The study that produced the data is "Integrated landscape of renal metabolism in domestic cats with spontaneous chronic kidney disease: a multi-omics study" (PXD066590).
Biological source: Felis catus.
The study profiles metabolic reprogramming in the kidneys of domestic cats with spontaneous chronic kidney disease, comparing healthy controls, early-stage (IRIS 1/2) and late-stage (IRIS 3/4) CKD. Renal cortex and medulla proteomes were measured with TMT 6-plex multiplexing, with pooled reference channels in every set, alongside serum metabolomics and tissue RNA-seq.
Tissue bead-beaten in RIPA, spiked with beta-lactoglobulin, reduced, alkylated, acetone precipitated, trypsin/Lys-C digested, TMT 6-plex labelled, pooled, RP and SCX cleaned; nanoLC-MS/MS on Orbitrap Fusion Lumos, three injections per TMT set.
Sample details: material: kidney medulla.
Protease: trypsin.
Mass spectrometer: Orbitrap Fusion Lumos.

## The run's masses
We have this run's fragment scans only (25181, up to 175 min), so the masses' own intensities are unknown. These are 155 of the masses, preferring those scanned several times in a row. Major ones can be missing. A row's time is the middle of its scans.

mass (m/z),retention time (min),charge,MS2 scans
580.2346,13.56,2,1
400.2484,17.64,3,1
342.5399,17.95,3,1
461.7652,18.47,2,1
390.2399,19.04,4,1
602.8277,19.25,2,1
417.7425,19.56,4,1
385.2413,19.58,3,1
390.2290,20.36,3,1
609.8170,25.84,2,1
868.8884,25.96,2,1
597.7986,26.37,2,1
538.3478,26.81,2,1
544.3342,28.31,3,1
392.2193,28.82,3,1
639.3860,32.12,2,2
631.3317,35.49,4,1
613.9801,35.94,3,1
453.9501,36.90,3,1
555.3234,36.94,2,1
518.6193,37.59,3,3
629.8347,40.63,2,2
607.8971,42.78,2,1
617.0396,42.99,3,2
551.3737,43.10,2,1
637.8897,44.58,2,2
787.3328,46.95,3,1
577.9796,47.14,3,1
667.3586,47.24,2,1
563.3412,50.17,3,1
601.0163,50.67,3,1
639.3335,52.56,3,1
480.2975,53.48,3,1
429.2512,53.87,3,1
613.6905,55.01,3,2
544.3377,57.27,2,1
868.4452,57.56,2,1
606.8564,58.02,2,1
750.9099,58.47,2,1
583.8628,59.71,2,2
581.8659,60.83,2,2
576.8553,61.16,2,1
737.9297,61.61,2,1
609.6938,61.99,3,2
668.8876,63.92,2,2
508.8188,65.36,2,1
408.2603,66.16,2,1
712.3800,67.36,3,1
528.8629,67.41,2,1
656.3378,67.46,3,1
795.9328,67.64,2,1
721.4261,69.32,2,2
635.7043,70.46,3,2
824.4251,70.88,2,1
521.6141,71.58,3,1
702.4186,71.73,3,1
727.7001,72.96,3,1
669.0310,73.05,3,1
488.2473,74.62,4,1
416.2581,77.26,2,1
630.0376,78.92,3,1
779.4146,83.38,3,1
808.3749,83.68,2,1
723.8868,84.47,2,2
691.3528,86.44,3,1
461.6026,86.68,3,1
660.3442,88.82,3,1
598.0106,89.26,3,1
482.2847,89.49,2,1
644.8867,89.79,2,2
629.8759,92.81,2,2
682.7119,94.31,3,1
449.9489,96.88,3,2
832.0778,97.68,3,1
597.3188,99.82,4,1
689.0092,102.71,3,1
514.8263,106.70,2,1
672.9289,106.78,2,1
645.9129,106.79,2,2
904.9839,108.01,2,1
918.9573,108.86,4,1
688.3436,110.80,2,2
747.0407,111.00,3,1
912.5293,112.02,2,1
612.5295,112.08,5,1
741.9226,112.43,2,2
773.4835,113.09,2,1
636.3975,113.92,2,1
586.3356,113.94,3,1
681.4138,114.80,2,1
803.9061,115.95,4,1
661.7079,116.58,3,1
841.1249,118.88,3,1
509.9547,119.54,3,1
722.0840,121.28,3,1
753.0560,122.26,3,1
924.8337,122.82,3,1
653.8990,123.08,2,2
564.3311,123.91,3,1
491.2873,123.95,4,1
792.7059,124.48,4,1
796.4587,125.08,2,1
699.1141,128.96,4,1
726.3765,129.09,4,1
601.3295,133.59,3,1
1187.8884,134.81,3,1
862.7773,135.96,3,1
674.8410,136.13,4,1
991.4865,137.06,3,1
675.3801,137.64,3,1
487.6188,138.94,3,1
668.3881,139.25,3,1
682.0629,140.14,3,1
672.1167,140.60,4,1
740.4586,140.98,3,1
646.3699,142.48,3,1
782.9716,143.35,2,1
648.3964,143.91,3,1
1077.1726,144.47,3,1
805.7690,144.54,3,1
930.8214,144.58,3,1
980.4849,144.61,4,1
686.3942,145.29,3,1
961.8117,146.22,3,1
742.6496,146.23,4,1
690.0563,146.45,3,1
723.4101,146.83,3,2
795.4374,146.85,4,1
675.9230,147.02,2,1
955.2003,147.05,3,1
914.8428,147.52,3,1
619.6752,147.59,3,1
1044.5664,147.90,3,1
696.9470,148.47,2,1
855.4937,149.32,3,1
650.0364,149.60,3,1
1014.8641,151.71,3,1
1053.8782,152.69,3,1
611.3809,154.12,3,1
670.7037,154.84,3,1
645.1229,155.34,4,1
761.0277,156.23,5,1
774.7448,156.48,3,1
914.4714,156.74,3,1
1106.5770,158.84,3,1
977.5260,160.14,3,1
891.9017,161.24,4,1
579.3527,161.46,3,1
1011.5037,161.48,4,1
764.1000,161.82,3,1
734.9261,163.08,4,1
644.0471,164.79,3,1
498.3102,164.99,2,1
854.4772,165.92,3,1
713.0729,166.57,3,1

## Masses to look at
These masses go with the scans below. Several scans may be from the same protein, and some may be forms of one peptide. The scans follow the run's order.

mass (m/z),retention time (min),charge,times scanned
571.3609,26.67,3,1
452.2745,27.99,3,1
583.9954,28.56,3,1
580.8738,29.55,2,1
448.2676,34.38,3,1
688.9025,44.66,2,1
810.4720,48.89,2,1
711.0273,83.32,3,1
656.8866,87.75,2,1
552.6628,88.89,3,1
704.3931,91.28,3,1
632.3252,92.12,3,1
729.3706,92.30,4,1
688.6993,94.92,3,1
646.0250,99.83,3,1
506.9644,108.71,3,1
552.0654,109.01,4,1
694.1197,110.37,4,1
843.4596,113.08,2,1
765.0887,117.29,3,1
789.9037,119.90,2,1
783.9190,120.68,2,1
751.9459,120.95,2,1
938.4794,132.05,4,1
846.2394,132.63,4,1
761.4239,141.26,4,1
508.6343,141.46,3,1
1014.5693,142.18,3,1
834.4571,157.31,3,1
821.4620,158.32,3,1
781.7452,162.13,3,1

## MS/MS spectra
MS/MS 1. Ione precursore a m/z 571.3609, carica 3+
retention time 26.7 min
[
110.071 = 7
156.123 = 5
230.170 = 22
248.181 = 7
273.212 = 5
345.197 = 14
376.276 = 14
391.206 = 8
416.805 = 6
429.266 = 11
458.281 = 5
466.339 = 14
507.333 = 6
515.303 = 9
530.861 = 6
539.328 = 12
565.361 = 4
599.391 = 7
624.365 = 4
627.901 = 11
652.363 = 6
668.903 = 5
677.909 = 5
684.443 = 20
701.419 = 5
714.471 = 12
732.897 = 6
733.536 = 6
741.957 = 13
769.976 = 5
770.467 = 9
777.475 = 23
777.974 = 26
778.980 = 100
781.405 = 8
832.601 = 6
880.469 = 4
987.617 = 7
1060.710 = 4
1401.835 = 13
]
What it could be: {"[TMT6plex]-DIGHEVVK[TMT6plex]K[TMT6plex]": "confident"}
Source protein: Ketoreductase domain-containing protein (HSD17B4, A0ABI7YJ45)
Identified fragments: 376.276 (y1), 733.536 (y2), 832.601 (y3), 416.805 (y3^2), 466.339 (y4^2), 1060.710 (y5), 530.861 (y5^2), 599.391 (y6^2), 627.901 (y7^2), 684.443 (y8^2), 345.197 (b1), 458.281 (b2), 515.303 (b3), 652.363 (b4), 781.405 (b5), 391.206 (b5^2), 880.469 (b6), 668.903 (b8^2), 624.365 (a4), 565.361 (p-H2O^3), 110.071 (H immonium), 230.170 (intact tag)

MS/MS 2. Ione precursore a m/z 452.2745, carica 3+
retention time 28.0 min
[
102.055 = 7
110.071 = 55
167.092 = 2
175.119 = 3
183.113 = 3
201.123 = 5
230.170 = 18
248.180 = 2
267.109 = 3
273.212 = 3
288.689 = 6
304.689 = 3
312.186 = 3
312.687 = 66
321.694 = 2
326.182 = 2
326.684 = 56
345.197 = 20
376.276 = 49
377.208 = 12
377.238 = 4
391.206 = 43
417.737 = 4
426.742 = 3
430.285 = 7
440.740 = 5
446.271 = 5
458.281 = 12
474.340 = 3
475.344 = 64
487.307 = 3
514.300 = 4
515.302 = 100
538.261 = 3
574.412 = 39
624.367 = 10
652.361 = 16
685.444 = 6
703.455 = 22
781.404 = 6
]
Compared with scan 1, the neutral mass is about 357.26 Da lighter. The peaks in common include scan 1's b1, b2, b3, b4, b5, b5^2 and y1. Shifted by that mass: scan 1's y3 to 475.344 (y2 here), y5 to 703.455 (y4 here).
What it could be: {"[TMT6plex]-DIGHEVVK[TMT6plex]": "confident"}
Source protein: Ketoreductase domain-containing protein (HSD17B4, A0ABI7YJ45)
Identified fragments: 376.276 (y1), 475.344 (y2), 574.412 (y3), 703.455 (y4), 345.197 (b1), 458.281 (b2), 515.302 (b3), 652.361 (b4), 326.684 (b4^2), 781.404 (b5), 391.206 (b5^2), 440.740 (b6^2), 685.444 (y4-H2O), 430.285 (a2), 487.307 (a3), 624.367 (a4), 446.271 (p-H2O^3), 267.109 (int HE), 102.055 (E immonium), 110.071 (H immonium), 230.170 (intact tag)

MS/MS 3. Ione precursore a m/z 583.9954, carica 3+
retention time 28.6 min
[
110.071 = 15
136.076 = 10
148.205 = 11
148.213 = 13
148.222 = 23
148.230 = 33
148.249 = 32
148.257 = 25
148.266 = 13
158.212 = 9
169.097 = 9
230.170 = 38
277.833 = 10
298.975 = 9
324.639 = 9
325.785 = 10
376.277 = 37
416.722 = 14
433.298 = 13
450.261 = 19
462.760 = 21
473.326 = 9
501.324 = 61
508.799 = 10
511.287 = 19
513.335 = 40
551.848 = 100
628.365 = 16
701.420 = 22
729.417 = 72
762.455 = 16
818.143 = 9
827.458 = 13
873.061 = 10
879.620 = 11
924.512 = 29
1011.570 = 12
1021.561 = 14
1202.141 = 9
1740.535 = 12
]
What it could be: {"[TMT6plex]-TVAPMPPAQDHK[TMT6plex]": "confident"}
Source protein: Trifunctional purine biosynthetic protein adenosine-3 (GART, A0ABI7YY15)
Identified fragments: 376.277 (y1), 513.335 (y2), 628.365 (y3), 827.458 (y5), 924.512 (y6), 462.760 (y6^2), 1021.561 (y7), 511.287 (y7^2), 501.324 (b3), 729.417 (b5), 473.326 (a3), 701.420 (a5), 169.097 (int AP), 110.071 (H immonium), 230.170 (intact tag)

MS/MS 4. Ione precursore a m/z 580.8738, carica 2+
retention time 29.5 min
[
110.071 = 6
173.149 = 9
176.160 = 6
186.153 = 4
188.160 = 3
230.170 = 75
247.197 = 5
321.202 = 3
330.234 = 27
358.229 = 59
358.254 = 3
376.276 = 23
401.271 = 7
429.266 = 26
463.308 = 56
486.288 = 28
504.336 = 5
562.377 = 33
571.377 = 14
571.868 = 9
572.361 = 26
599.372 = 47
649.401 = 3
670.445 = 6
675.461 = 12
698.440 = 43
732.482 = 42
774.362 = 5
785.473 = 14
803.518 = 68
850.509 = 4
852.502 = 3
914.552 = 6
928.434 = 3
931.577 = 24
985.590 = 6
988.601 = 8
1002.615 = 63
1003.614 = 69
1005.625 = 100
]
What it could be: {"[TMT6plex]-QAGLVSK[TMT6plex]": "confident"}
Source protein: Enoyl-CoA hydratase, mitochondrial (A0ABI7X9J1)
Identified fragments: 376.276 (y1), 463.308 (y2), 562.377 (y3), 675.461 (y4), 732.482 (y5), 803.518 (y6), 358.229 (b1), 429.266 (b2), 486.288 (b3), 599.372 (b4), 698.440 (b5), 785.473 (b6), 330.234 (a1), 401.271 (a2), 571.377 (a4), 670.445 (a5), 571.868 (p-H2O^2), 572.361 (p-NH3^2), 230.170 (intact tag)

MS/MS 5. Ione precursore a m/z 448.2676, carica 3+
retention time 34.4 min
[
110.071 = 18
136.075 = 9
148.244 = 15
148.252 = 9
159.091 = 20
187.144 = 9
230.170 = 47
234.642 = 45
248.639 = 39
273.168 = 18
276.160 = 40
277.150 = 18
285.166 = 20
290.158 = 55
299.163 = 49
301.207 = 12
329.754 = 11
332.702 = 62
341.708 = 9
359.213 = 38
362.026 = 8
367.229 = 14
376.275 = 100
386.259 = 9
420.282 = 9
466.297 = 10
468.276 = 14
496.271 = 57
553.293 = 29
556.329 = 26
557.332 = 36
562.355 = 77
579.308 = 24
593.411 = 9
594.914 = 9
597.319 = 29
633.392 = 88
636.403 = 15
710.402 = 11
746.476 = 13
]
What it could be: {"[TMT6plex]-EHTLAWK[TMT6plex]": "confident"}
Source protein: Trifunctional purine biosynthetic protein adenosine-3 (GART, A0ABI7YY15)
Identified fragments: 376.275 (y1), 562.355 (y2), 633.392 (y3), 746.476 (y4), 359.213 (b1), 496.271 (b2), 248.639 (b2^2), 597.319 (b3), 299.163 (b3^2), 710.402 (b4), 273.168 (y2-NH3^2), 579.308 (b3-H2O), 290.158 (b3-H2O^2), 468.276 (a2), 110.071 (H immonium), 159.091 (W immonium), 230.170 (intact tag)

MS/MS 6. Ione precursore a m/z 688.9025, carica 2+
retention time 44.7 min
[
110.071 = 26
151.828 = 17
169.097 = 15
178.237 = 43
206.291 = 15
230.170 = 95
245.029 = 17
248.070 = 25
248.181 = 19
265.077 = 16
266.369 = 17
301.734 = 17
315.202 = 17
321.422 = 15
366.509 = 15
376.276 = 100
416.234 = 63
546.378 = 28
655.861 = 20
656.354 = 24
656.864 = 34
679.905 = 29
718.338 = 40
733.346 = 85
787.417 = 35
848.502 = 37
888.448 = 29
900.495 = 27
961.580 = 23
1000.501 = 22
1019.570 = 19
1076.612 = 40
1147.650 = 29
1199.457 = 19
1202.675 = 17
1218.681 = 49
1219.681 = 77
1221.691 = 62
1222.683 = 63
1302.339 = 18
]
What it could be: none found

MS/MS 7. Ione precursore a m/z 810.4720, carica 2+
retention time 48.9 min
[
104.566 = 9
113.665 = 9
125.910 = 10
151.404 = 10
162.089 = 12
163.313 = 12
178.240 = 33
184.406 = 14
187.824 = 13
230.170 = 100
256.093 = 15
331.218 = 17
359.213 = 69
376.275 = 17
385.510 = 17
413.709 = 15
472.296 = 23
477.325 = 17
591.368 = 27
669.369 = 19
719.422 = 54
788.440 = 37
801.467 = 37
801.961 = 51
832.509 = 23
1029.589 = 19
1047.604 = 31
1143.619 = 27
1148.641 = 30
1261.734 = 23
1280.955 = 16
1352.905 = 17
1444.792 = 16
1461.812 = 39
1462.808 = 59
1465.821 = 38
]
What it could be: {"[TMT6plex]-ELTNTLQNTK[TMT6plex]": "confident"}
Source protein: S100A12 (E3UTY8)
Identified fragments: 376.275 (y1), 477.325 (y2), 591.368 (y3), 719.422 (y4), 832.509 (y5), 1047.604 (y7), 1148.641 (y8), 1261.734 (y9), 359.213 (b1), 472.296 (b2), 788.440 (b5), 1029.589 (b7), 1143.619 (b8), 669.369 (b4-H2O), 331.218 (a1), 801.467 (p-H2O^2), 801.961 (p-NH3^2), 230.170 (intact tag)

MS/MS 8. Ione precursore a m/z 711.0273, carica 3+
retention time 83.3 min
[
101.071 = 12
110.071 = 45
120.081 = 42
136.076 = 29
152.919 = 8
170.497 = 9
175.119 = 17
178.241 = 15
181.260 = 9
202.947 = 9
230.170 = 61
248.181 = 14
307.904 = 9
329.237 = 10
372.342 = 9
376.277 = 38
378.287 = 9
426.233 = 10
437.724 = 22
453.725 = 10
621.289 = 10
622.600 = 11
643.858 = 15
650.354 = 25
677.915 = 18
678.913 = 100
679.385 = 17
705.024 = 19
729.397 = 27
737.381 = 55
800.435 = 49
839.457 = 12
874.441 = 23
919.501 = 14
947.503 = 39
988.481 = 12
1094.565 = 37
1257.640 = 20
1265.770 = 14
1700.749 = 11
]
What it could be: {"[TMT6plex]-LEQEAFFYHSNC[Carbamidomethyl]K[TMT6plex]": "confident"}
Source protein: Thymocyte nuclear protein 1 (THYN1, A0ABI7XBA0)
Identified fragments: 376.277 (y1), 650.354 (y3), 737.381 (y4), 874.441 (y5), 437.724 (y5^2), 729.397 (b4), 800.435 (b5), 947.503 (b6), 1094.565 (b7), 1257.640 (b8), 705.024 (p-H2O^3), 101.071 (Q immonium), 110.071 (H immonium), 120.081 (F immonium), 136.076 (Y immonium), 230.170 (intact tag)

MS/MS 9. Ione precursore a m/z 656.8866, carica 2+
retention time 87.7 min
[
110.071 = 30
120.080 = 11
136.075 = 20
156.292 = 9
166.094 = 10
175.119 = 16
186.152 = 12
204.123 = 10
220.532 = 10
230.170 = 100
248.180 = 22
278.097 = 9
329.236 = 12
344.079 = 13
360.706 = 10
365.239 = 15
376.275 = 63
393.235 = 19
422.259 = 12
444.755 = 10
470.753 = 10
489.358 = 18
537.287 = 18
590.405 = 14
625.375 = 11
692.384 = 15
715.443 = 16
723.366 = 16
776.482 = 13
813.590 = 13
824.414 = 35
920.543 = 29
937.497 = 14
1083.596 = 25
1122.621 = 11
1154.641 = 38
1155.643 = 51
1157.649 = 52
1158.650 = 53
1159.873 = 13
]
What it could be: {"[TMT6plex]-YGSWTIK[TMT6plex]": "confident"}
Source protein: Anaphylatoxin-like domain-containing protein (A0ABI7X0R5)
Identified fragments: 376.275 (y1), 489.358 (y2), 590.405 (y3), 776.482 (y4), 920.543 (y6), 393.235 (b1), 537.287 (b3), 723.366 (b4), 824.414 (b5), 937.497 (b6), 365.239 (a1), 422.259 (a2), 136.075 (Y immonium), 230.170 (intact tag)

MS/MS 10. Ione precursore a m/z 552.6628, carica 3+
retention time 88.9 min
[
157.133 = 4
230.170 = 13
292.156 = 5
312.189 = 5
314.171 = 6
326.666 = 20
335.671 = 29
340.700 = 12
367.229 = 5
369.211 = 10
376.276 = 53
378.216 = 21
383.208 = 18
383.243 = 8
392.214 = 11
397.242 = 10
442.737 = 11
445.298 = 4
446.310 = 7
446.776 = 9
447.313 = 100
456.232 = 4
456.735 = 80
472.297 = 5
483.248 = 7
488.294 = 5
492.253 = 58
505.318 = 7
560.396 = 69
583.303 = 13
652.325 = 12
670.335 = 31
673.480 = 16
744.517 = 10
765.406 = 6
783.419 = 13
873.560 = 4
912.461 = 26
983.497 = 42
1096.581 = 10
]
What it could be: {"[TMT6plex]-HSESLEALLAK[TMT6plex]": "confident"}
Source protein: Cytoskeleton associated protein 4 (CKAP4, A0ABI7ZVG0)
Identified fragments: 376.276 (y1), 447.313 (y2), 560.396 (y3), 673.480 (y4), 744.517 (y5), 873.560 (y6), 367.229 (b1), 583.303 (b3), 292.156 (b3^2), 670.335 (b4), 335.671 (b4^2), 783.419 (b5), 392.214 (b5^2), 912.461 (b6), 456.735 (b6^2), 983.497 (b7), 492.253 (b7^2), 1096.581 (b8), 652.325 (b4-H2O), 326.666 (b4-H2O^2), 765.406 (b5-H2O), 383.208 (b5-H2O^2), 483.248 (b7-H2O^2), 314.171 (int LEA), 230.170 (intact tag)

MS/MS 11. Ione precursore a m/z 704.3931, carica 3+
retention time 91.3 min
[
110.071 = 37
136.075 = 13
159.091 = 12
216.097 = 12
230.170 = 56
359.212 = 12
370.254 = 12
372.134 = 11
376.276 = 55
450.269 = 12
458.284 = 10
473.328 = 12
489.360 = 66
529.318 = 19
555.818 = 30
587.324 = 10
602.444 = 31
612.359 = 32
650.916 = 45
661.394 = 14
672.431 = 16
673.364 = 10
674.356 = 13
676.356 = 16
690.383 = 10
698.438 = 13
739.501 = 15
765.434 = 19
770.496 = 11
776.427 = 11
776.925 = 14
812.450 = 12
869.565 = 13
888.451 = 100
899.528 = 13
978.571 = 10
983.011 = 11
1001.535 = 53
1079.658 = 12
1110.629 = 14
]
What it could be: {"[TMT6plex]-EVESVDLPNC[Carbamidomethyl]HLIK[TMT6plex]": "confident"}
Source protein: Paraoxonase (PON2, A0ABI7WBV4)
Identified fragments: 376.276 (y1), 489.360 (y2), 602.444 (y3), 739.501 (y4), 370.254 (y4^2), 899.528 (y5), 450.269 (y5^2), 1110.629 (y7), 555.818 (y7^2), 612.359 (y8^2), 359.212 (b1), 458.284 (b2), 587.324 (b3), 674.356 (b4), 888.451 (b6), 1001.535 (b7), 372.134 (int PNC[Carbamidomethyl]), 110.071 (H immonium), 230.170 (intact tag)

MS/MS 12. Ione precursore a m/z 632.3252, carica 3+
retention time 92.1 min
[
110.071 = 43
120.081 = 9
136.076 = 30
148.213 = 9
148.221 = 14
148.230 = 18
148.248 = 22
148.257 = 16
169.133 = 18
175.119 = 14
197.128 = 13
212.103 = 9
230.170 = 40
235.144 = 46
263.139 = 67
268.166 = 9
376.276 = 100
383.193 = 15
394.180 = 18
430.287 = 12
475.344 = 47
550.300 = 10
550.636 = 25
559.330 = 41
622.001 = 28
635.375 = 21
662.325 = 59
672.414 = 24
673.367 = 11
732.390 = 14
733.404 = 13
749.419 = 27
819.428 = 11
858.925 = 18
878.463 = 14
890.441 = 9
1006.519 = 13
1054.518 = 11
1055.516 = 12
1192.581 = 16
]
What it could be: {"YVMLPVADQENC[Carbamidomethyl]VK[TMT6plex]": "confident"}
Source protein: Haptoglobin (E3UTY9)
Identified fragments: 376.276 (y1), 475.344 (y2), 635.375 (y3), 749.419 (y4), 878.463 (y5), 1006.519 (y6), 1192.581 (y8), 263.139 (b2), 394.180 (b3), 732.390 (y4-NH3), 235.144 (a2), 169.133 (int PV-CO), 197.128 (int PV), 268.166 (int PVA), 383.193 (int PVAD), 136.076 (Y immonium), 230.170 (intact tag)

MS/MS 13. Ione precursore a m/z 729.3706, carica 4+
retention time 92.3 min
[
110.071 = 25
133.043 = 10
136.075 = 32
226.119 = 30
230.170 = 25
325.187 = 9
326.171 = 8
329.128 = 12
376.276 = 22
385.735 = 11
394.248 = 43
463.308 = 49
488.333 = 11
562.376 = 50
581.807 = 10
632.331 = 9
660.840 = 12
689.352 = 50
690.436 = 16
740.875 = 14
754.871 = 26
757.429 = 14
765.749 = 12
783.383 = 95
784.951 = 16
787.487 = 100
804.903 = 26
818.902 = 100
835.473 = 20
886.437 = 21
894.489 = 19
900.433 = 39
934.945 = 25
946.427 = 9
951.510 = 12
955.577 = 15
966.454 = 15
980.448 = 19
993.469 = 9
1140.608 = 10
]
What it could be: {"[TMT6plex]-LLEGDHGPNTGGMGAYC[Carbamidomethyl]PAPQVSK[TMT6plex]": "confident"}
Source protein: Trifunctional purine biosynthetic protein adenosine-3 (GART, A0ABI7YY15)
Identified fragments: 376.276 (y1), 463.308 (y2), 562.376 (y3), 690.436 (y4), 787.487 (y5), 394.248 (y5^2), 955.577 (y7), 757.429 (b5), 894.489 (b6), 951.510 (b7), 581.807 (b9^2), 632.331 (b10^2), 660.840 (b11^2), 689.352 (b12^2), 754.871 (b13^2), 783.383 (b14^2), 818.902 (b15^2), 900.433 (b16^2), 980.448 (b17^2), 385.735 (y5-NH3^2), 226.119 (int PQ), 325.187 (int PQV), 329.128 (int C[Carbamidomethyl]PA), 110.071 (H immonium), 133.043 (C(cam) immonium), 136.075 (Y immonium), 230.170 (intact tag)

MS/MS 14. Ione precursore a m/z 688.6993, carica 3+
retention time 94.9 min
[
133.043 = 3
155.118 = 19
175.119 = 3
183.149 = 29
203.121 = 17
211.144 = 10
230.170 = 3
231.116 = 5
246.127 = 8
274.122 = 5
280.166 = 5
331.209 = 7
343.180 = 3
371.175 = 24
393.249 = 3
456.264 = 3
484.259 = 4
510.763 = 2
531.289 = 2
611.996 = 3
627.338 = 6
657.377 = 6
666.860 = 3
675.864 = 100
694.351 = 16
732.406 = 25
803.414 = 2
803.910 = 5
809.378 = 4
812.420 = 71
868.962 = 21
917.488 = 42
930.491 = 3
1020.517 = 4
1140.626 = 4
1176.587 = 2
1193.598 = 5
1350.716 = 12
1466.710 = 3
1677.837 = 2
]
What it could be: {"VMPIC[Carbamidomethyl]LPSK[TMT6plex]DYAEVGR": "confident"}
Source protein: Haptoglobin (E3UTY9)
Identified fragments: 175.119 (y1), 331.209 (y3), 531.289 (y5), 694.351 (y6), 809.378 (y7), 627.338 (y9^2), 1350.716 (y10), 675.864 (y10^2), 732.406 (y11^2), 812.420 (y12^2), 868.962 (y13^2), 917.488 (y14^2), 611.996 (y14^3), 231.116 (b2), 666.860 (y10-H2O^2), 803.414 (y12-H2O^2), 803.910 (y12-NH3^2), 203.121 (a2), 183.149 (int PI-CO), 211.144 (int PI), 246.127 (int IC[Carbamidomethyl]-CO), 274.122 (int IC[Carbamidomethyl]), 371.175 (int PIC[Carbamidomethyl]), 484.259 (int PIC[Carbamidomethyl]L), 657.377 (int PSK[TMT6plex]D), 133.043 (C(cam) immonium), 230.170 (intact tag)

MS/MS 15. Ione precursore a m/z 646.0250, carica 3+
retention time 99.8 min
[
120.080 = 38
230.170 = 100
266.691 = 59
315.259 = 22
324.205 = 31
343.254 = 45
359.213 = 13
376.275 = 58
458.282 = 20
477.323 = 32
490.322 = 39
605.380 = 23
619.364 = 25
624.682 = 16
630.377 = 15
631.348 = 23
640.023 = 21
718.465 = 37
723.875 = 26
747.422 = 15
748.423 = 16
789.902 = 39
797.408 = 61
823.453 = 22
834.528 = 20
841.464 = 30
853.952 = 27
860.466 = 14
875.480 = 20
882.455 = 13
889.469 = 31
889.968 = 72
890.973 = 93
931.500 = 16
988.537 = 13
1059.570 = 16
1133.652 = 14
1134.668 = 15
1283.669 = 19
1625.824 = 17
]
What it could be: {"[TMT6plex]-LFYSTFATEDRK[TMT6plex]": "confident"}
Source protein: Enoyl-CoA hydratase, mitochondrial (A0ABI7X9J1)
Identified fragments: 376.275 (y1), 266.691 (y2^2), 324.205 (y3^2), 1283.669 (y9), 723.875 (y10^2), 797.408 (y11^2), 343.254 (b1), 490.322 (b2), 841.464 (b5), 988.537 (b6), 1059.570 (b7), 630.377 (y3-NH3), 860.466 (y5-NH3), 931.500 (y6-NH3), 823.453 (b5-H2O), 315.259 (a1), 640.023 (p-H2O^3), 120.080 (F immonium), 230.170 (intact tag)
Likely also present: [TMT6plex]-FLEQQNQVLQTK[TMT6plex], charge 3, m/z 645.38; its peaks: 477.323 (y2), 605.380 (y3), 619.364 (b3), 718.465 (y4), 747.422 (b4), 875.480 (b5)

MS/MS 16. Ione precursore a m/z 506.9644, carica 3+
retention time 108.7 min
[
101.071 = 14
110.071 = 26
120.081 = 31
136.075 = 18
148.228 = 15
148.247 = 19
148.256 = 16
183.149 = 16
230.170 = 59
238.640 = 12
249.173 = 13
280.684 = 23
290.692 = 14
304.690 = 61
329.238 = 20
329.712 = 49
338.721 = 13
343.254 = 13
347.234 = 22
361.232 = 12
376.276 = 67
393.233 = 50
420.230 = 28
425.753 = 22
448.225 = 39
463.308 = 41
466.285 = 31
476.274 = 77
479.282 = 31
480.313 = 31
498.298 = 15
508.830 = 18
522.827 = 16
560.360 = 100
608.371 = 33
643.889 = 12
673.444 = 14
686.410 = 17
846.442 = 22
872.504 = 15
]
What it could be: {"[TMT6plex]-VM[Oxidation]PIC[Carbamidomethyl]LPSK[TMT6plex]": "confident"}
Source protein: Haptoglobin (E3UTY9)
Identified fragments: 376.276 (y1), 463.308 (y2), 560.360 (y3), 280.684 (y3^2), 673.444 (y4), 329.238 (b1), 476.274 (b2), 686.410 (b4), 846.442 (b5), 230.170 (intact tag)

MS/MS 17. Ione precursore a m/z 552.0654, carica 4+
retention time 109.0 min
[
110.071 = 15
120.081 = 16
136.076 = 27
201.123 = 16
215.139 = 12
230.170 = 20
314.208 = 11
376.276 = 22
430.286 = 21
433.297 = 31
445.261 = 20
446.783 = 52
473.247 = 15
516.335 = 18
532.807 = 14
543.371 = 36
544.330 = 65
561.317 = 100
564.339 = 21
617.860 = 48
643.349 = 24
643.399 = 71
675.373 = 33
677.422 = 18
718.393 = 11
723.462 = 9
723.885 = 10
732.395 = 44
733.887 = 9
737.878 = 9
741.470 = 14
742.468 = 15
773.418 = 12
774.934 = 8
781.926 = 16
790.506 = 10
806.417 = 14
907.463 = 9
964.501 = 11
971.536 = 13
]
What it could be: {"[TMT6plex]-GASVVVNDLGGDFRGVGK[TMT6plex]": "confident"}
Source protein: Ketoreductase domain-containing protein (HSD17B4, A0ABI7YJ45)
Identified fragments: 376.276 (y1), 433.297 (y2), 446.783 (y6^2), 532.807 (y8^2), 561.317 (y9^2), 617.860 (y10^2), 675.373 (y11^2), 732.395 (y12^2), 781.926 (y13^2), 445.261 (b3), 544.330 (b4), 643.399 (b5), 742.468 (b6), 971.536 (b8), 723.885 (y12-NH3^2), 773.418 (y13-NH3^2), 516.335 (a4), 120.081 (F immonium), 230.170 (intact tag)

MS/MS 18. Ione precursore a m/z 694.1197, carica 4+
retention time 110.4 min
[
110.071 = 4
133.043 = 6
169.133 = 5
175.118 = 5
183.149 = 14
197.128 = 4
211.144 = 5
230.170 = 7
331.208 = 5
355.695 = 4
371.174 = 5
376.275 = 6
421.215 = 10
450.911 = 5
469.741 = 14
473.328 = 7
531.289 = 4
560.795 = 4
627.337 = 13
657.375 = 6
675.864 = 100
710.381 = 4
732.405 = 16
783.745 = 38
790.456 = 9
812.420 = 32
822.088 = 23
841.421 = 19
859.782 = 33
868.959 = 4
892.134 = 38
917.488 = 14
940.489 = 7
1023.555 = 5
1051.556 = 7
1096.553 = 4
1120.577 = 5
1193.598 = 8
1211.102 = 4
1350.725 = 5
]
Compared with scan 14, the neutral mass is about 709.37 Da heavier. Shared peaks include that scan's y5, y9^2, y10, y10^2, y11^2, y12^2, y13^2 and y14^2. Shifted by that mass: scan 14's b2 to 940.489 (b8 here).
What it could be: {"VPIDERVMPIC[Carbamidomethyl]LPSK[TMT6plex]DYAEVGR": "confident"}
Source protein: Haptoglobin (E3UTY9)
Identified fragments: 175.118 (y1), 331.208 (y3), 531.289 (y5), 627.337 (y9^2), 1350.725 (y10), 675.864 (y10^2), 450.911 (y10^3), 732.405 (y11^2), 812.420 (y12^2), 868.959 (y13^2), 917.488 (y14^2), 783.745 (y18^3), 822.088 (y19^3), 859.782 (y20^3), 892.134 (y21^3), 197.128 (b2), 710.381 (b6), 355.695 (b6^2), 940.489 (b8), 169.133 (a2), 183.149 (int PI-CO), 211.144 (int PI), 371.174 (int PIC[Carbamidomethyl]), 657.375 (int PSK[TMT6plex]D), 133.043 (C(cam) immonium), 230.170 (intact tag)

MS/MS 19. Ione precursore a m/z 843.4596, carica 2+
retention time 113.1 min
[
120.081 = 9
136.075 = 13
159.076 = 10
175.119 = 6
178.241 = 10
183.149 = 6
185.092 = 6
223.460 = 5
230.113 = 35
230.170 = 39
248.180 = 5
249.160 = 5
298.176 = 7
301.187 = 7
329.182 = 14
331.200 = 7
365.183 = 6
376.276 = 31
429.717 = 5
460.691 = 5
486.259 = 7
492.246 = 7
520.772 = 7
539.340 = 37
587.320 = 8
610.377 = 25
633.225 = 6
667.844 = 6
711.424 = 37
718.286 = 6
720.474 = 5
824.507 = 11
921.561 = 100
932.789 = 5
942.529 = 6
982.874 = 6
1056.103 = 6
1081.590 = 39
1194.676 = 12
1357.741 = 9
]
What it could be: {"TGAVYLC[Carbamidomethyl]PLTAYK[TMT6plex]": "confident"}
Source protein: Integrin subunit alpha 3 (ITGA3, A0ABI7Z194)
Identified fragments: 376.276 (y1), 539.340 (y2), 610.377 (y3), 711.424 (y4), 824.507 (y5), 921.561 (y6), 1081.590 (y7), 1194.676 (y8), 1357.741 (y9), 159.076 (b2), 230.113 (b3), 329.182 (b4), 492.246 (b5), 587.320 (b6-H2O), 301.187 (a4), 136.075 (Y immonium), 230.170 (intact tag)

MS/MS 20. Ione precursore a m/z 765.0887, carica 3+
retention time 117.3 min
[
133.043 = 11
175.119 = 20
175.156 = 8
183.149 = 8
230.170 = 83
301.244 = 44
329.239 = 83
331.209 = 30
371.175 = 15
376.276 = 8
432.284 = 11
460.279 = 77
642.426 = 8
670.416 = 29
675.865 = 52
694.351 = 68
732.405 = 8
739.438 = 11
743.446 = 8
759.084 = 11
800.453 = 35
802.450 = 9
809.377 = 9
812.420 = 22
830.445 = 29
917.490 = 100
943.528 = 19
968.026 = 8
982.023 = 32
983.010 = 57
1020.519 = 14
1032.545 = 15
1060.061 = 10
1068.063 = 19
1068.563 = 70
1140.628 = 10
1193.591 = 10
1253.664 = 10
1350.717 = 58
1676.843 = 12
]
Compared with scan 14, the neutral mass is about 229.17 Da heavier. Recurring here: that scan's y1, y3, y6, y7, y10, y10^2, y11^2 and y12^2. Shifted by that mass: that scan's b2 to 460.279.
What it could be: {"[TMT6plex]-VMPIC[Carbamidomethyl]LPSK[TMT6plex]DYAEVGR": "confident"}
Source protein: Haptoglobin (E3UTY9)
Identified fragments: 175.119 (y1), 331.209 (y3), 694.351 (y6), 809.377 (y7), 1253.664 (y9), 1350.717 (y10), 675.865 (y10^2), 732.405 (y11^2), 812.420 (y12^2), 983.010 (y15^2), 329.239 (b1), 460.279 (b2), 670.416 (b4), 830.445 (b5), 943.528 (b6), 800.453 (b10^2), 982.023 (b13^2), 1060.061 (b15^2), 301.244 (a1), 432.284 (a2), 802.450 (a5), 759.084 (p-H2O^3), 371.175 (int PIC[Carbamidomethyl]), 133.043 (C(cam) immonium), 230.170 (intact tag)

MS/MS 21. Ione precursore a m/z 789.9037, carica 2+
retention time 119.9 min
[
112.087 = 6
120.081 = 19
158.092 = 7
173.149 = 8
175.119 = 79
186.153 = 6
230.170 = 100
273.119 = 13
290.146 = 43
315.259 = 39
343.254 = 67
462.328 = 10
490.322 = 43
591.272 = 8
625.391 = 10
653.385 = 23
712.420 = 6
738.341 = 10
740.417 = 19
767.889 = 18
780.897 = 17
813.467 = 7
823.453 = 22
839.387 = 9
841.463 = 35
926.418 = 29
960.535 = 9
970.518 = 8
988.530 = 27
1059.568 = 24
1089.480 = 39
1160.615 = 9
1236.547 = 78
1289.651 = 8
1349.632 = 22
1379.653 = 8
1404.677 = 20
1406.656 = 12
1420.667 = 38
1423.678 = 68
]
Relative to scan 15, this peptide measures about 357.26 Da lighter. The peaks in common include scan 15's b1, b2, b5, b6 and b7. Shifted by that mass: that scan's y9 to 926.418 (y8 here).
What it could be: {"[TMT6plex]-LFYSTFATEDR": "confident"}
Source protein: Enoyl-CoA hydratase, mitochondrial (A0ABI7X9J1)
Identified fragments: 175.119 (y1), 290.146 (y2), 591.272 (y5), 738.341 (y6), 839.387 (y7), 926.418 (y8), 1089.480 (y9), 1236.547 (y10), 343.254 (b1), 490.322 (b2), 653.385 (b3), 740.417 (b4), 841.463 (b5), 988.530 (b6), 1059.568 (b7), 1160.615 (b8), 1289.651 (b9), 1404.677 (b10), 158.092 (y1-NH3), 273.119 (y2-NH3), 823.453 (b5-H2O), 970.518 (b6-H2O), 315.259 (a1), 462.328 (a2), 625.391 (a3), 712.420 (a4), 813.467 (a5), 960.535 (a6), 780.897 (p-H2O^2), 112.087 (R-NH3 immonium), 120.081 (F immonium), 230.170 (intact tag)

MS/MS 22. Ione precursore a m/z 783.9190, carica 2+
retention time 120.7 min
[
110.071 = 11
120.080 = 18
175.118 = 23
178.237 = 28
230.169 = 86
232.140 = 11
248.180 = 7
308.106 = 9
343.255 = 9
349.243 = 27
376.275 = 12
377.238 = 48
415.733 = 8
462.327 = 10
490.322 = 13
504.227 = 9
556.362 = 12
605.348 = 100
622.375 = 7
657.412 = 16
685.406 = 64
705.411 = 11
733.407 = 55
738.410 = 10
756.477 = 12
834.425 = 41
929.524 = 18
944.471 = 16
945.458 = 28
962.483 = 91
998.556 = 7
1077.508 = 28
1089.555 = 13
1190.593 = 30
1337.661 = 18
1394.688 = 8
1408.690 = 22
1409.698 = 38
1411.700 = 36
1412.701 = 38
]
What it could be: {"[TMT6plex]-FIDQPVC[Carbamidomethyl]FVGR": "confident"}
Source protein: Replication protein A3 (RPA3, A0ABI7WGD0)
Identified fragments: 175.118 (y1), 232.140 (y2), 834.425 (y7), 962.483 (y8), 1077.508 (y9), 1190.593 (y10), 377.238 (b1), 490.322 (b2), 605.348 (b3), 733.407 (b4), 929.524 (b6), 1089.555 (b7), 945.458 (y8-NH3), 349.243 (a1), 462.327 (a2), 705.411 (a4), 308.106 (int C[Carbamidomethyl]F), 504.227 (int PVC[Carbamidomethyl]F), 120.080 (F immonium), 230.169 (intact tag)

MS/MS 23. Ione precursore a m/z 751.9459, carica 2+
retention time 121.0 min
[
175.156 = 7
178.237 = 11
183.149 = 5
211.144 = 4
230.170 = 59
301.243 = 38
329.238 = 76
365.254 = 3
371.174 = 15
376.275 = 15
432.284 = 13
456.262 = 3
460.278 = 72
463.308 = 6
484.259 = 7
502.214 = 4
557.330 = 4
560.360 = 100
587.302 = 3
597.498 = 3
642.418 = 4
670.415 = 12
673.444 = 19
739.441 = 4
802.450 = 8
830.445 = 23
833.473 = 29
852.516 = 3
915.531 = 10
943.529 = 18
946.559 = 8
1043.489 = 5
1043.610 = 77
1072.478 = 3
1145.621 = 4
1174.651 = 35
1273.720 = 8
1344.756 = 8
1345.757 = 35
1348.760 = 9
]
Compared with scan 16, the neutral mass is about 15.99 Da lighter. Recurring here: that scan's b1, y1, y2, y3 and y4. Shifted by that mass: scan 16's b2 to 460.278, b4 to 670.415, b5 to 830.445.
What it could be: {"[TMT6plex]-VMPIC[Carbamidomethyl]LPSK[TMT6plex]": "confident"}
Source protein: Haptoglobin (E3UTY9)
Identified fragments: 376.275 (y1), 463.308 (y2), 560.360 (y3), 673.444 (y4), 833.473 (y5), 946.559 (y6), 1043.610 (y7), 1174.651 (y8), 329.238 (b1), 460.278 (b2), 557.330 (b3), 670.415 (b4), 830.445 (b5), 943.529 (b6), 301.243 (a1), 432.284 (a2), 642.418 (a4), 802.450 (a5), 915.531 (a6), 183.149 (int PI-CO), 211.144 (int PI), 371.174 (int PIC[Carbamidomethyl]), 484.259 (int PIC[Carbamidomethyl]L), 502.214 (int MPIC[Carbamidomethyl]), 230.170 (intact tag)

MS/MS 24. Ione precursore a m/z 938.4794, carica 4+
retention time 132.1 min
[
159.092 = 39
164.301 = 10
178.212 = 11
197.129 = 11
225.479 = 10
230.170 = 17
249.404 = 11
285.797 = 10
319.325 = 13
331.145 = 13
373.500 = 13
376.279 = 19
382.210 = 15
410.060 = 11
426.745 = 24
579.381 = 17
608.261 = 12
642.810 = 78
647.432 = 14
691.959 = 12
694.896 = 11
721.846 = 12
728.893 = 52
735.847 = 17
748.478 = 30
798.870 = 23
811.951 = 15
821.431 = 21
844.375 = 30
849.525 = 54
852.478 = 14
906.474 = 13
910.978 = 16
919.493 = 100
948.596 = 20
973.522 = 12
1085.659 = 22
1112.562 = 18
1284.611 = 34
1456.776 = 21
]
What it could be: {"[TMT6plex]-LHVDTGMEGDWC[Carbamidomethyl]GLIPVGQPC[Carbamidomethyl]NHVTTTGLK[TMT6plex]": "confident"}
Source protein: Thiamin pyrophosphokinase thiamin-binding domain-containing protein (TPK1, A0ABI7Y128)
Identified fragments: 376.279 (y1), 647.432 (y4), 748.478 (y5), 849.525 (y6), 948.596 (y7), 1085.659 (y8), 1456.776 (y11), 728.893 (y11^2), 821.431 (y13^2), 919.493 (y15^2), 579.381 (b3), 852.478 (b6), 426.745 (b6^2), 1112.562 (b8), 1284.611 (b10), 642.810 (b10^2), 735.847 (b11^2), 844.375 (b13^2), 910.978 (y15-NH3^2), 197.129 (int PV), 331.145 (int C[Carbamidomethyl]GL), 382.210 (int PVGQ), 608.261 (int PC[Carbamidomethyl]NHV), 159.092 (W immonium), 230.170 (intact tag)

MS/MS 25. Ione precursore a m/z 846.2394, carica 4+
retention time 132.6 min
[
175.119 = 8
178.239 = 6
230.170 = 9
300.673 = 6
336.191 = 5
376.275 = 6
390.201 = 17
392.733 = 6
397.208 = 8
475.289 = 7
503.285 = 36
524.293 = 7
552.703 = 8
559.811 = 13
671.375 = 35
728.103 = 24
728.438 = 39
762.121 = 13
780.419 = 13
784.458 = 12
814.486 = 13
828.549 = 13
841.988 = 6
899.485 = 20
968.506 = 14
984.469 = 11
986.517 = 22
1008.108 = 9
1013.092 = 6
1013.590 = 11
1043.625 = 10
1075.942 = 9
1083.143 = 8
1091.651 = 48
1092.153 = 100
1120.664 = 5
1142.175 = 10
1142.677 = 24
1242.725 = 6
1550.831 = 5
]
What it could be: {"[TMT6plex]-C[Carbamidomethyl]IPALDSITPANEDQK[TMT6plex]IGIEIIK[TMT6plex]R": "fairly confident"}
Source protein: 60 kDa heat shock protein, mitochondrial (A0ABI7YC12)
Identified fragments: 175.119 (y1), 828.549 (y10^2), 552.703 (y10^3), 1091.651 (y15^2), 728.103 (y15^3), 1142.175 (y16^2), 390.201 (b1), 503.285 (b2), 671.375 (b4), 784.458 (b5), 899.485 (b6), 986.517 (b7), 1083.143 (y15-NH3^2), 968.506 (b7-H2O), 475.289 (a2), 841.988 (p-NH3^4), 397.208 (int PALD), 230.170 (intact tag), 728.438 (y15^3 isotope), 1092.153 (y15^2 isotope), 1142.677 (y16^2 isotope)

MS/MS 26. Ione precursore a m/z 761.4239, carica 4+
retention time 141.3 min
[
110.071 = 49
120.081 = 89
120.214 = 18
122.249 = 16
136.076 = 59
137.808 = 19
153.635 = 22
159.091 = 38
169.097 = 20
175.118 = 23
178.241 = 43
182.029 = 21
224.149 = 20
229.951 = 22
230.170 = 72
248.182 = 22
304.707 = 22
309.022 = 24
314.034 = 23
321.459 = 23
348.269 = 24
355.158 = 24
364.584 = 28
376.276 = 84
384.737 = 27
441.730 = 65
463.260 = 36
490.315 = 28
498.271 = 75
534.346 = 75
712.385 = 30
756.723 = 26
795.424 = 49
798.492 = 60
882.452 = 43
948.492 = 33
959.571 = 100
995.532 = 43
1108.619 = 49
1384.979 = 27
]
What it could be: {"[TMT6plex]-IHETGDIIISN[Deamidated]AYVDLVPASGISAK[TMT6plex]": "fairly confident"}
Source protein: Ketoreductase domain-containing protein (HSD17B4, A0ABI7YJ45)
Identified fragments: 376.276 (y1), 534.346 (y3), 959.571 (y8), 882.452 (b6), 441.730 (b6^2), 995.532 (b7), 498.271 (b7^2), 1108.619 (b8), 712.385 (b11^2), 169.097 (int PA), 110.071 (H immonium), 136.076 (Y immonium), 230.170 (intact tag)

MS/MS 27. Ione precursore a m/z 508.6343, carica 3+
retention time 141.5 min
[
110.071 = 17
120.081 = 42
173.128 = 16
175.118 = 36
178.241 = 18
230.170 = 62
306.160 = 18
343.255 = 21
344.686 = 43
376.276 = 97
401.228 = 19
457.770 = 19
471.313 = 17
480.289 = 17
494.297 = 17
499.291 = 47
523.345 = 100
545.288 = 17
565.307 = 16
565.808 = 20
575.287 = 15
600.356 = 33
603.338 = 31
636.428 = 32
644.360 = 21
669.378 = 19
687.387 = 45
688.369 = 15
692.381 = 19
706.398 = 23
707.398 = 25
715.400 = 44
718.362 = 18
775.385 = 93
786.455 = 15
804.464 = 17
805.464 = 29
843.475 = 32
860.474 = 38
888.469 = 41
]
What it could be: no confident match

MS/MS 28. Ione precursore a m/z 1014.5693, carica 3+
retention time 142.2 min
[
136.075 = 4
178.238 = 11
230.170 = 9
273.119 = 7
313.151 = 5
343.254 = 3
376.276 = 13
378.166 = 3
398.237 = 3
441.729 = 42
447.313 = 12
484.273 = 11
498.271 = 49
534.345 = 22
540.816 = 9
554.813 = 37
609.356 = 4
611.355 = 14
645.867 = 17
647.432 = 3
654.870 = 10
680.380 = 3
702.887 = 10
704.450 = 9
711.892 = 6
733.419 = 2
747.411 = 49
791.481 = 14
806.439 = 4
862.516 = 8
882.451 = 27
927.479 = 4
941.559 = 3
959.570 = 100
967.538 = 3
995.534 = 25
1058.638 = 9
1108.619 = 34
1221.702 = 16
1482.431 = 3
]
Compared with scan 26, this peptide measures about 0.98 Da lighter. The peaks in common include that scan's b6, b6^2, b7, b7^2, b8, y1, y3 and y8. Shifted by that mass, divided by the ion's charge: that scan's b11^2 to 711.892.
What it could be: {"[TMT6plex]-IHETGDIIISNAYVDLVPASGISAK[TMT6plex]": "confident"}
Source protein: Ketoreductase domain-containing protein (HSD17B4, A0ABI7YJ45)
Identified fragments: 376.276 (y1), 447.313 (y2), 534.345 (y3), 647.432 (y4), 704.450 (y5), 791.481 (y6), 862.516 (y7), 959.570 (y8), 1058.638 (y9), 967.538 (y17^2), 343.254 (b1), 609.356 (b3), 882.451 (b6), 441.729 (b6^2), 995.534 (b7), 498.271 (b7^2), 1108.619 (b8), 554.813 (b8^2), 1221.702 (b9), 611.355 (b9^2), 654.870 (b10^2), 711.892 (b11^2), 747.411 (b12^2), 941.559 (y8-H2O), 645.867 (b10-H2O^2), 702.887 (b11-H2O^2), 927.479 (b15-NH3^2), 273.119 (int SNA), 313.151 (int PASG), 378.166 (int YVD), 136.075 (Y immonium), 230.170 (intact tag)

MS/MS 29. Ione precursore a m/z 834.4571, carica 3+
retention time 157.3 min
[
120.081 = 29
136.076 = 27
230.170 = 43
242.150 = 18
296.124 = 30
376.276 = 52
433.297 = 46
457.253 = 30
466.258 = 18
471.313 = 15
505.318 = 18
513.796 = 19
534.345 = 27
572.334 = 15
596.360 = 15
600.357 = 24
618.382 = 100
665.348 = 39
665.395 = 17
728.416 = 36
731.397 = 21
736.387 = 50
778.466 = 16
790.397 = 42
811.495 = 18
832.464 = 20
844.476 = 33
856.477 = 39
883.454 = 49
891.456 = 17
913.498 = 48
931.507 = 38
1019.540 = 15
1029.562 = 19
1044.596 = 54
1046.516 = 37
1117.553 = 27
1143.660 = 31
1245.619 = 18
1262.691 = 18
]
What it could be: {"[TMT6plex]-ALGFPESLVIQAYFAC[Carbamidomethyl]EK[TMT6plex]": "confident"}
Source protein: UV excision repair protein RAD23 (RAD23A, A0ABI8ARV7)
Identified fragments: 376.276 (y1), 505.318 (y2), 665.348 (y3), 736.387 (y4), 883.454 (y5), 1046.516 (y6), 1117.553 (y7), 1245.619 (y8), 471.313 (b3), 618.382 (b4), 844.476 (b6), 931.507 (b7), 1044.596 (b8), 1143.660 (b9), 913.498 (b7-H2O), 242.150 (int IQ), 120.081 (F immonium), 136.076 (Y immonium), 230.170 (intact tag)

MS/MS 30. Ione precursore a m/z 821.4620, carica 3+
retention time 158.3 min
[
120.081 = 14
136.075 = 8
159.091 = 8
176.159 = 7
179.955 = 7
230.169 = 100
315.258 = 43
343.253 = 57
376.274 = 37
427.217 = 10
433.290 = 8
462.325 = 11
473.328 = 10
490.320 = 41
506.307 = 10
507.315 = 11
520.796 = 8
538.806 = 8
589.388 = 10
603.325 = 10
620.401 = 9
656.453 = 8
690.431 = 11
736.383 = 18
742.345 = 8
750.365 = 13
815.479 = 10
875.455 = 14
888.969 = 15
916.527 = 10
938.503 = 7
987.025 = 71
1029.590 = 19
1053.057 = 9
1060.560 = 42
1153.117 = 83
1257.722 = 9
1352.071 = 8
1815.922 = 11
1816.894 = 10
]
What it could be: {"[TMT6plex]-IFPVETLVEEAIRC[Carbamidomethyl]AEK[TMT6plex]": "confident"}
Source protein: Enoyl-CoA hydratase, mitochondrial (A0ABI7X9J1)
Identified fragments: 376.274 (y1), 736.383 (y4), 538.806 (y7^2), 603.325 (y8^2), 888.969 (y13^2), 938.503 (y14^2), 987.025 (y15^2), 1060.560 (y16^2), 343.253 (b1), 490.320 (b2), 815.479 (b5), 916.527 (b6), 1257.722 (b9), 875.455 (y5-NH3), 315.258 (a1), 462.325 (a2), 427.217 (int PVET), 120.081 (F immonium), 230.169 (intact tag)

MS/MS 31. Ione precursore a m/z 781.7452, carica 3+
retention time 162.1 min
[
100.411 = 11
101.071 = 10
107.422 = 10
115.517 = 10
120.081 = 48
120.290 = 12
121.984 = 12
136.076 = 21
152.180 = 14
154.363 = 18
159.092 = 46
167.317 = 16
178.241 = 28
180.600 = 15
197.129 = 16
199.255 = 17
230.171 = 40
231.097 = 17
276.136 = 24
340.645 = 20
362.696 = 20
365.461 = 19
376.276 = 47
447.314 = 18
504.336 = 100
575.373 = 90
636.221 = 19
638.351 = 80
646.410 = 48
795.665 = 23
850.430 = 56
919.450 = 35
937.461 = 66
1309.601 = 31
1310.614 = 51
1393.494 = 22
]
What it could be: {"[TMT6plex]-FFNPDSWADLFQAAGAK[TMT6plex]": "confident"}
Source protein: Alpha-L-fucosidase (FUCA1, A0ABI8ANH3)
Identified fragments: 376.276 (y1), 447.314 (y2), 504.336 (y3), 575.373 (y4), 646.410 (y5), 638.351 (b3), 850.430 (b5), 937.461 (b6), 1309.601 (b9), 919.450 (b6-H2O), 276.136 (int FQ), 101.071 (Q immonium), 120.081 (F immonium), 159.092 (W immonium), 230.171 (intact tag)

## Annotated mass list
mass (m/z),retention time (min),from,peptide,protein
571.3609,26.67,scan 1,[TMT6plex]-DIGHEVVK[TMT6plex]K[TMT6plex],HSD17B4
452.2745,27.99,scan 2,[TMT6plex]-DIGHEVVK[TMT6plex],HSD17B4
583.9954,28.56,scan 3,[TMT6plex]-TVAPMPPAQDHK[TMT6plex],GART
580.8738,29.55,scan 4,[TMT6plex]-QAGLVSK[TMT6plex],"Enoyl-CoA hydratase, mitochondrial (A0ABI7X9J1)"
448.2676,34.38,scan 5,[TMT6plex]-EHTLAWK[TMT6plex],GART
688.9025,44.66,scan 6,unknown,-
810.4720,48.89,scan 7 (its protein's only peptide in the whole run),[TMT6plex]-ELTNTLQNTK[TMT6plex],S100A12 (E3UTY8) (rests on one peptide)
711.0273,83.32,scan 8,[TMT6plex]-LEQEAFFYHSNC[Carbamidomethyl]K[TMT6plex],THYN1
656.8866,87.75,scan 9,[TMT6plex]-YGSWTIK[TMT6plex],Anaphylatoxin-like domain-containing protein (A0ABI7X0R5)
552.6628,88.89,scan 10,[TMT6plex]-HSESLEALLAK[TMT6plex],CKAP4
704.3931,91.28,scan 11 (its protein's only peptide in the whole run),[TMT6plex]-EVESVDLPNC[Carbamidomethyl]HLIK[TMT6plex],PON2 (rests on one peptide)
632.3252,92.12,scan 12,YVMLPVADQENC[Carbamidomethyl]VK[TMT6plex],Haptoglobin (E3UTY9)
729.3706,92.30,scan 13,[TMT6plex]-LLEGDHGPNTGGMGAYC[Carbamidomethyl]PAPQVSK[TMT6plex],GART
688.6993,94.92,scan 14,VMPIC[Carbamidomethyl]LPSK[TMT6plex]DYAEVGR,Haptoglobin (E3UTY9)
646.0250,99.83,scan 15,[TMT6plex]-LFYSTFATEDRK[TMT6plex],"Enoyl-CoA hydratase, mitochondrial (A0ABI7X9J1)"
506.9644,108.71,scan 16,[TMT6plex]-VM[Oxidation]PIC[Carbamidomethyl]LPSK[TMT6plex],Haptoglobin (E3UTY9)
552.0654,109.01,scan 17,[TMT6plex]-GASVVVNDLGGDFRGVGK[TMT6plex],HSD17B4
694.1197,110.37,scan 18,VPIDERVMPIC[Carbamidomethyl]LPSK[TMT6plex]DYAEVGR,Haptoglobin (E3UTY9)
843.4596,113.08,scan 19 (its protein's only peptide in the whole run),TGAVYLC[Carbamidomethyl]PLTAYK[TMT6plex],ITGA3 (rests on one peptide)
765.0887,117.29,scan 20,[TMT6plex]-VMPIC[Carbamidomethyl]LPSK[TMT6plex]DYAEVGR,Haptoglobin (E3UTY9)
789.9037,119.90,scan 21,[TMT6plex]-LFYSTFATEDR,"Enoyl-CoA hydratase, mitochondrial (A0ABI7X9J1)"
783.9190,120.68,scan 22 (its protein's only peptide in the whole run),[TMT6plex]-FIDQPVC[Carbamidomethyl]FVGR,RPA3 (rests on one peptide)
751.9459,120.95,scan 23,[TMT6plex]-VMPIC[Carbamidomethyl]LPSK[TMT6plex],Haptoglobin (E3UTY9)
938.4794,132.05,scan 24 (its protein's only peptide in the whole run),[TMT6plex]-LHVDTGMEGDWC[Carbamidomethyl]GLIPVGQPC[Carbamidomethyl]NHVTTTGLK[TMT6plex],TPK1 (rests on one peptide)
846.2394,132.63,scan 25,[TMT6plex]-C[Carbamidomethyl]IPALDSITPANEDQK[TMT6plex]IGIEIIK[TMT6plex]R,"60 kDa heat shock protein, mitochondrial (A0ABI7YC12)"
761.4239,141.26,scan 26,[TMT6plex]-IHETGDIIISN[Deamidated]AYVDLVPASGISAK[TMT6plex],HSD17B4
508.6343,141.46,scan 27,unknown,-
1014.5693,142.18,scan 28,[TMT6plex]-IHETGDIIISNAYVDLVPASGISAK[TMT6plex],HSD17B4
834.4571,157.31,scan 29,[TMT6plex]-ALGFPESLVIQAYFAC[Carbamidomethyl]EK[TMT6plex],RAD23A
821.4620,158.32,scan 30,[TMT6plex]-IFPVETLVEEAIRC[Carbamidomethyl]AEK[TMT6plex],"Enoyl-CoA hydratase, mitochondrial (A0ABI7X9J1)"
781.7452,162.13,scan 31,[TMT6plex]-FFNPDSWADLFQAAGAK[TMT6plex],FUCA1

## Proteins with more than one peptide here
- Scans 1, 2, 17, 26 and 28: 4 peptides of Ketoreductase domain-containing protein (HSD17B4, A0ABI7YJ45). These scans cover residues 33-50, 566-590 and 613-621 of its 712 residues.
- Scans 3, 5 and 13: 3 peptides of Trifunctional purine biosynthetic protein adenosine-3 (GART, A0ABI7YY15). These scans cover residues 14-20, 208-219 and 221-244 of its 1009 residues.
- Scans 4, 15, 21 and 30: 4 peptides of Enoyl-CoA hydratase, mitochondrial (A0ABI7X9J1). These scans cover residues 429-452 and 486-497 of its 514 residues.
- Scans 12, 14, 16, 18, 20 and 23: 4 peptides of Haptoglobin (E3UTY9). These scans cover residues 197-218 and 239-252 of its 347 residues.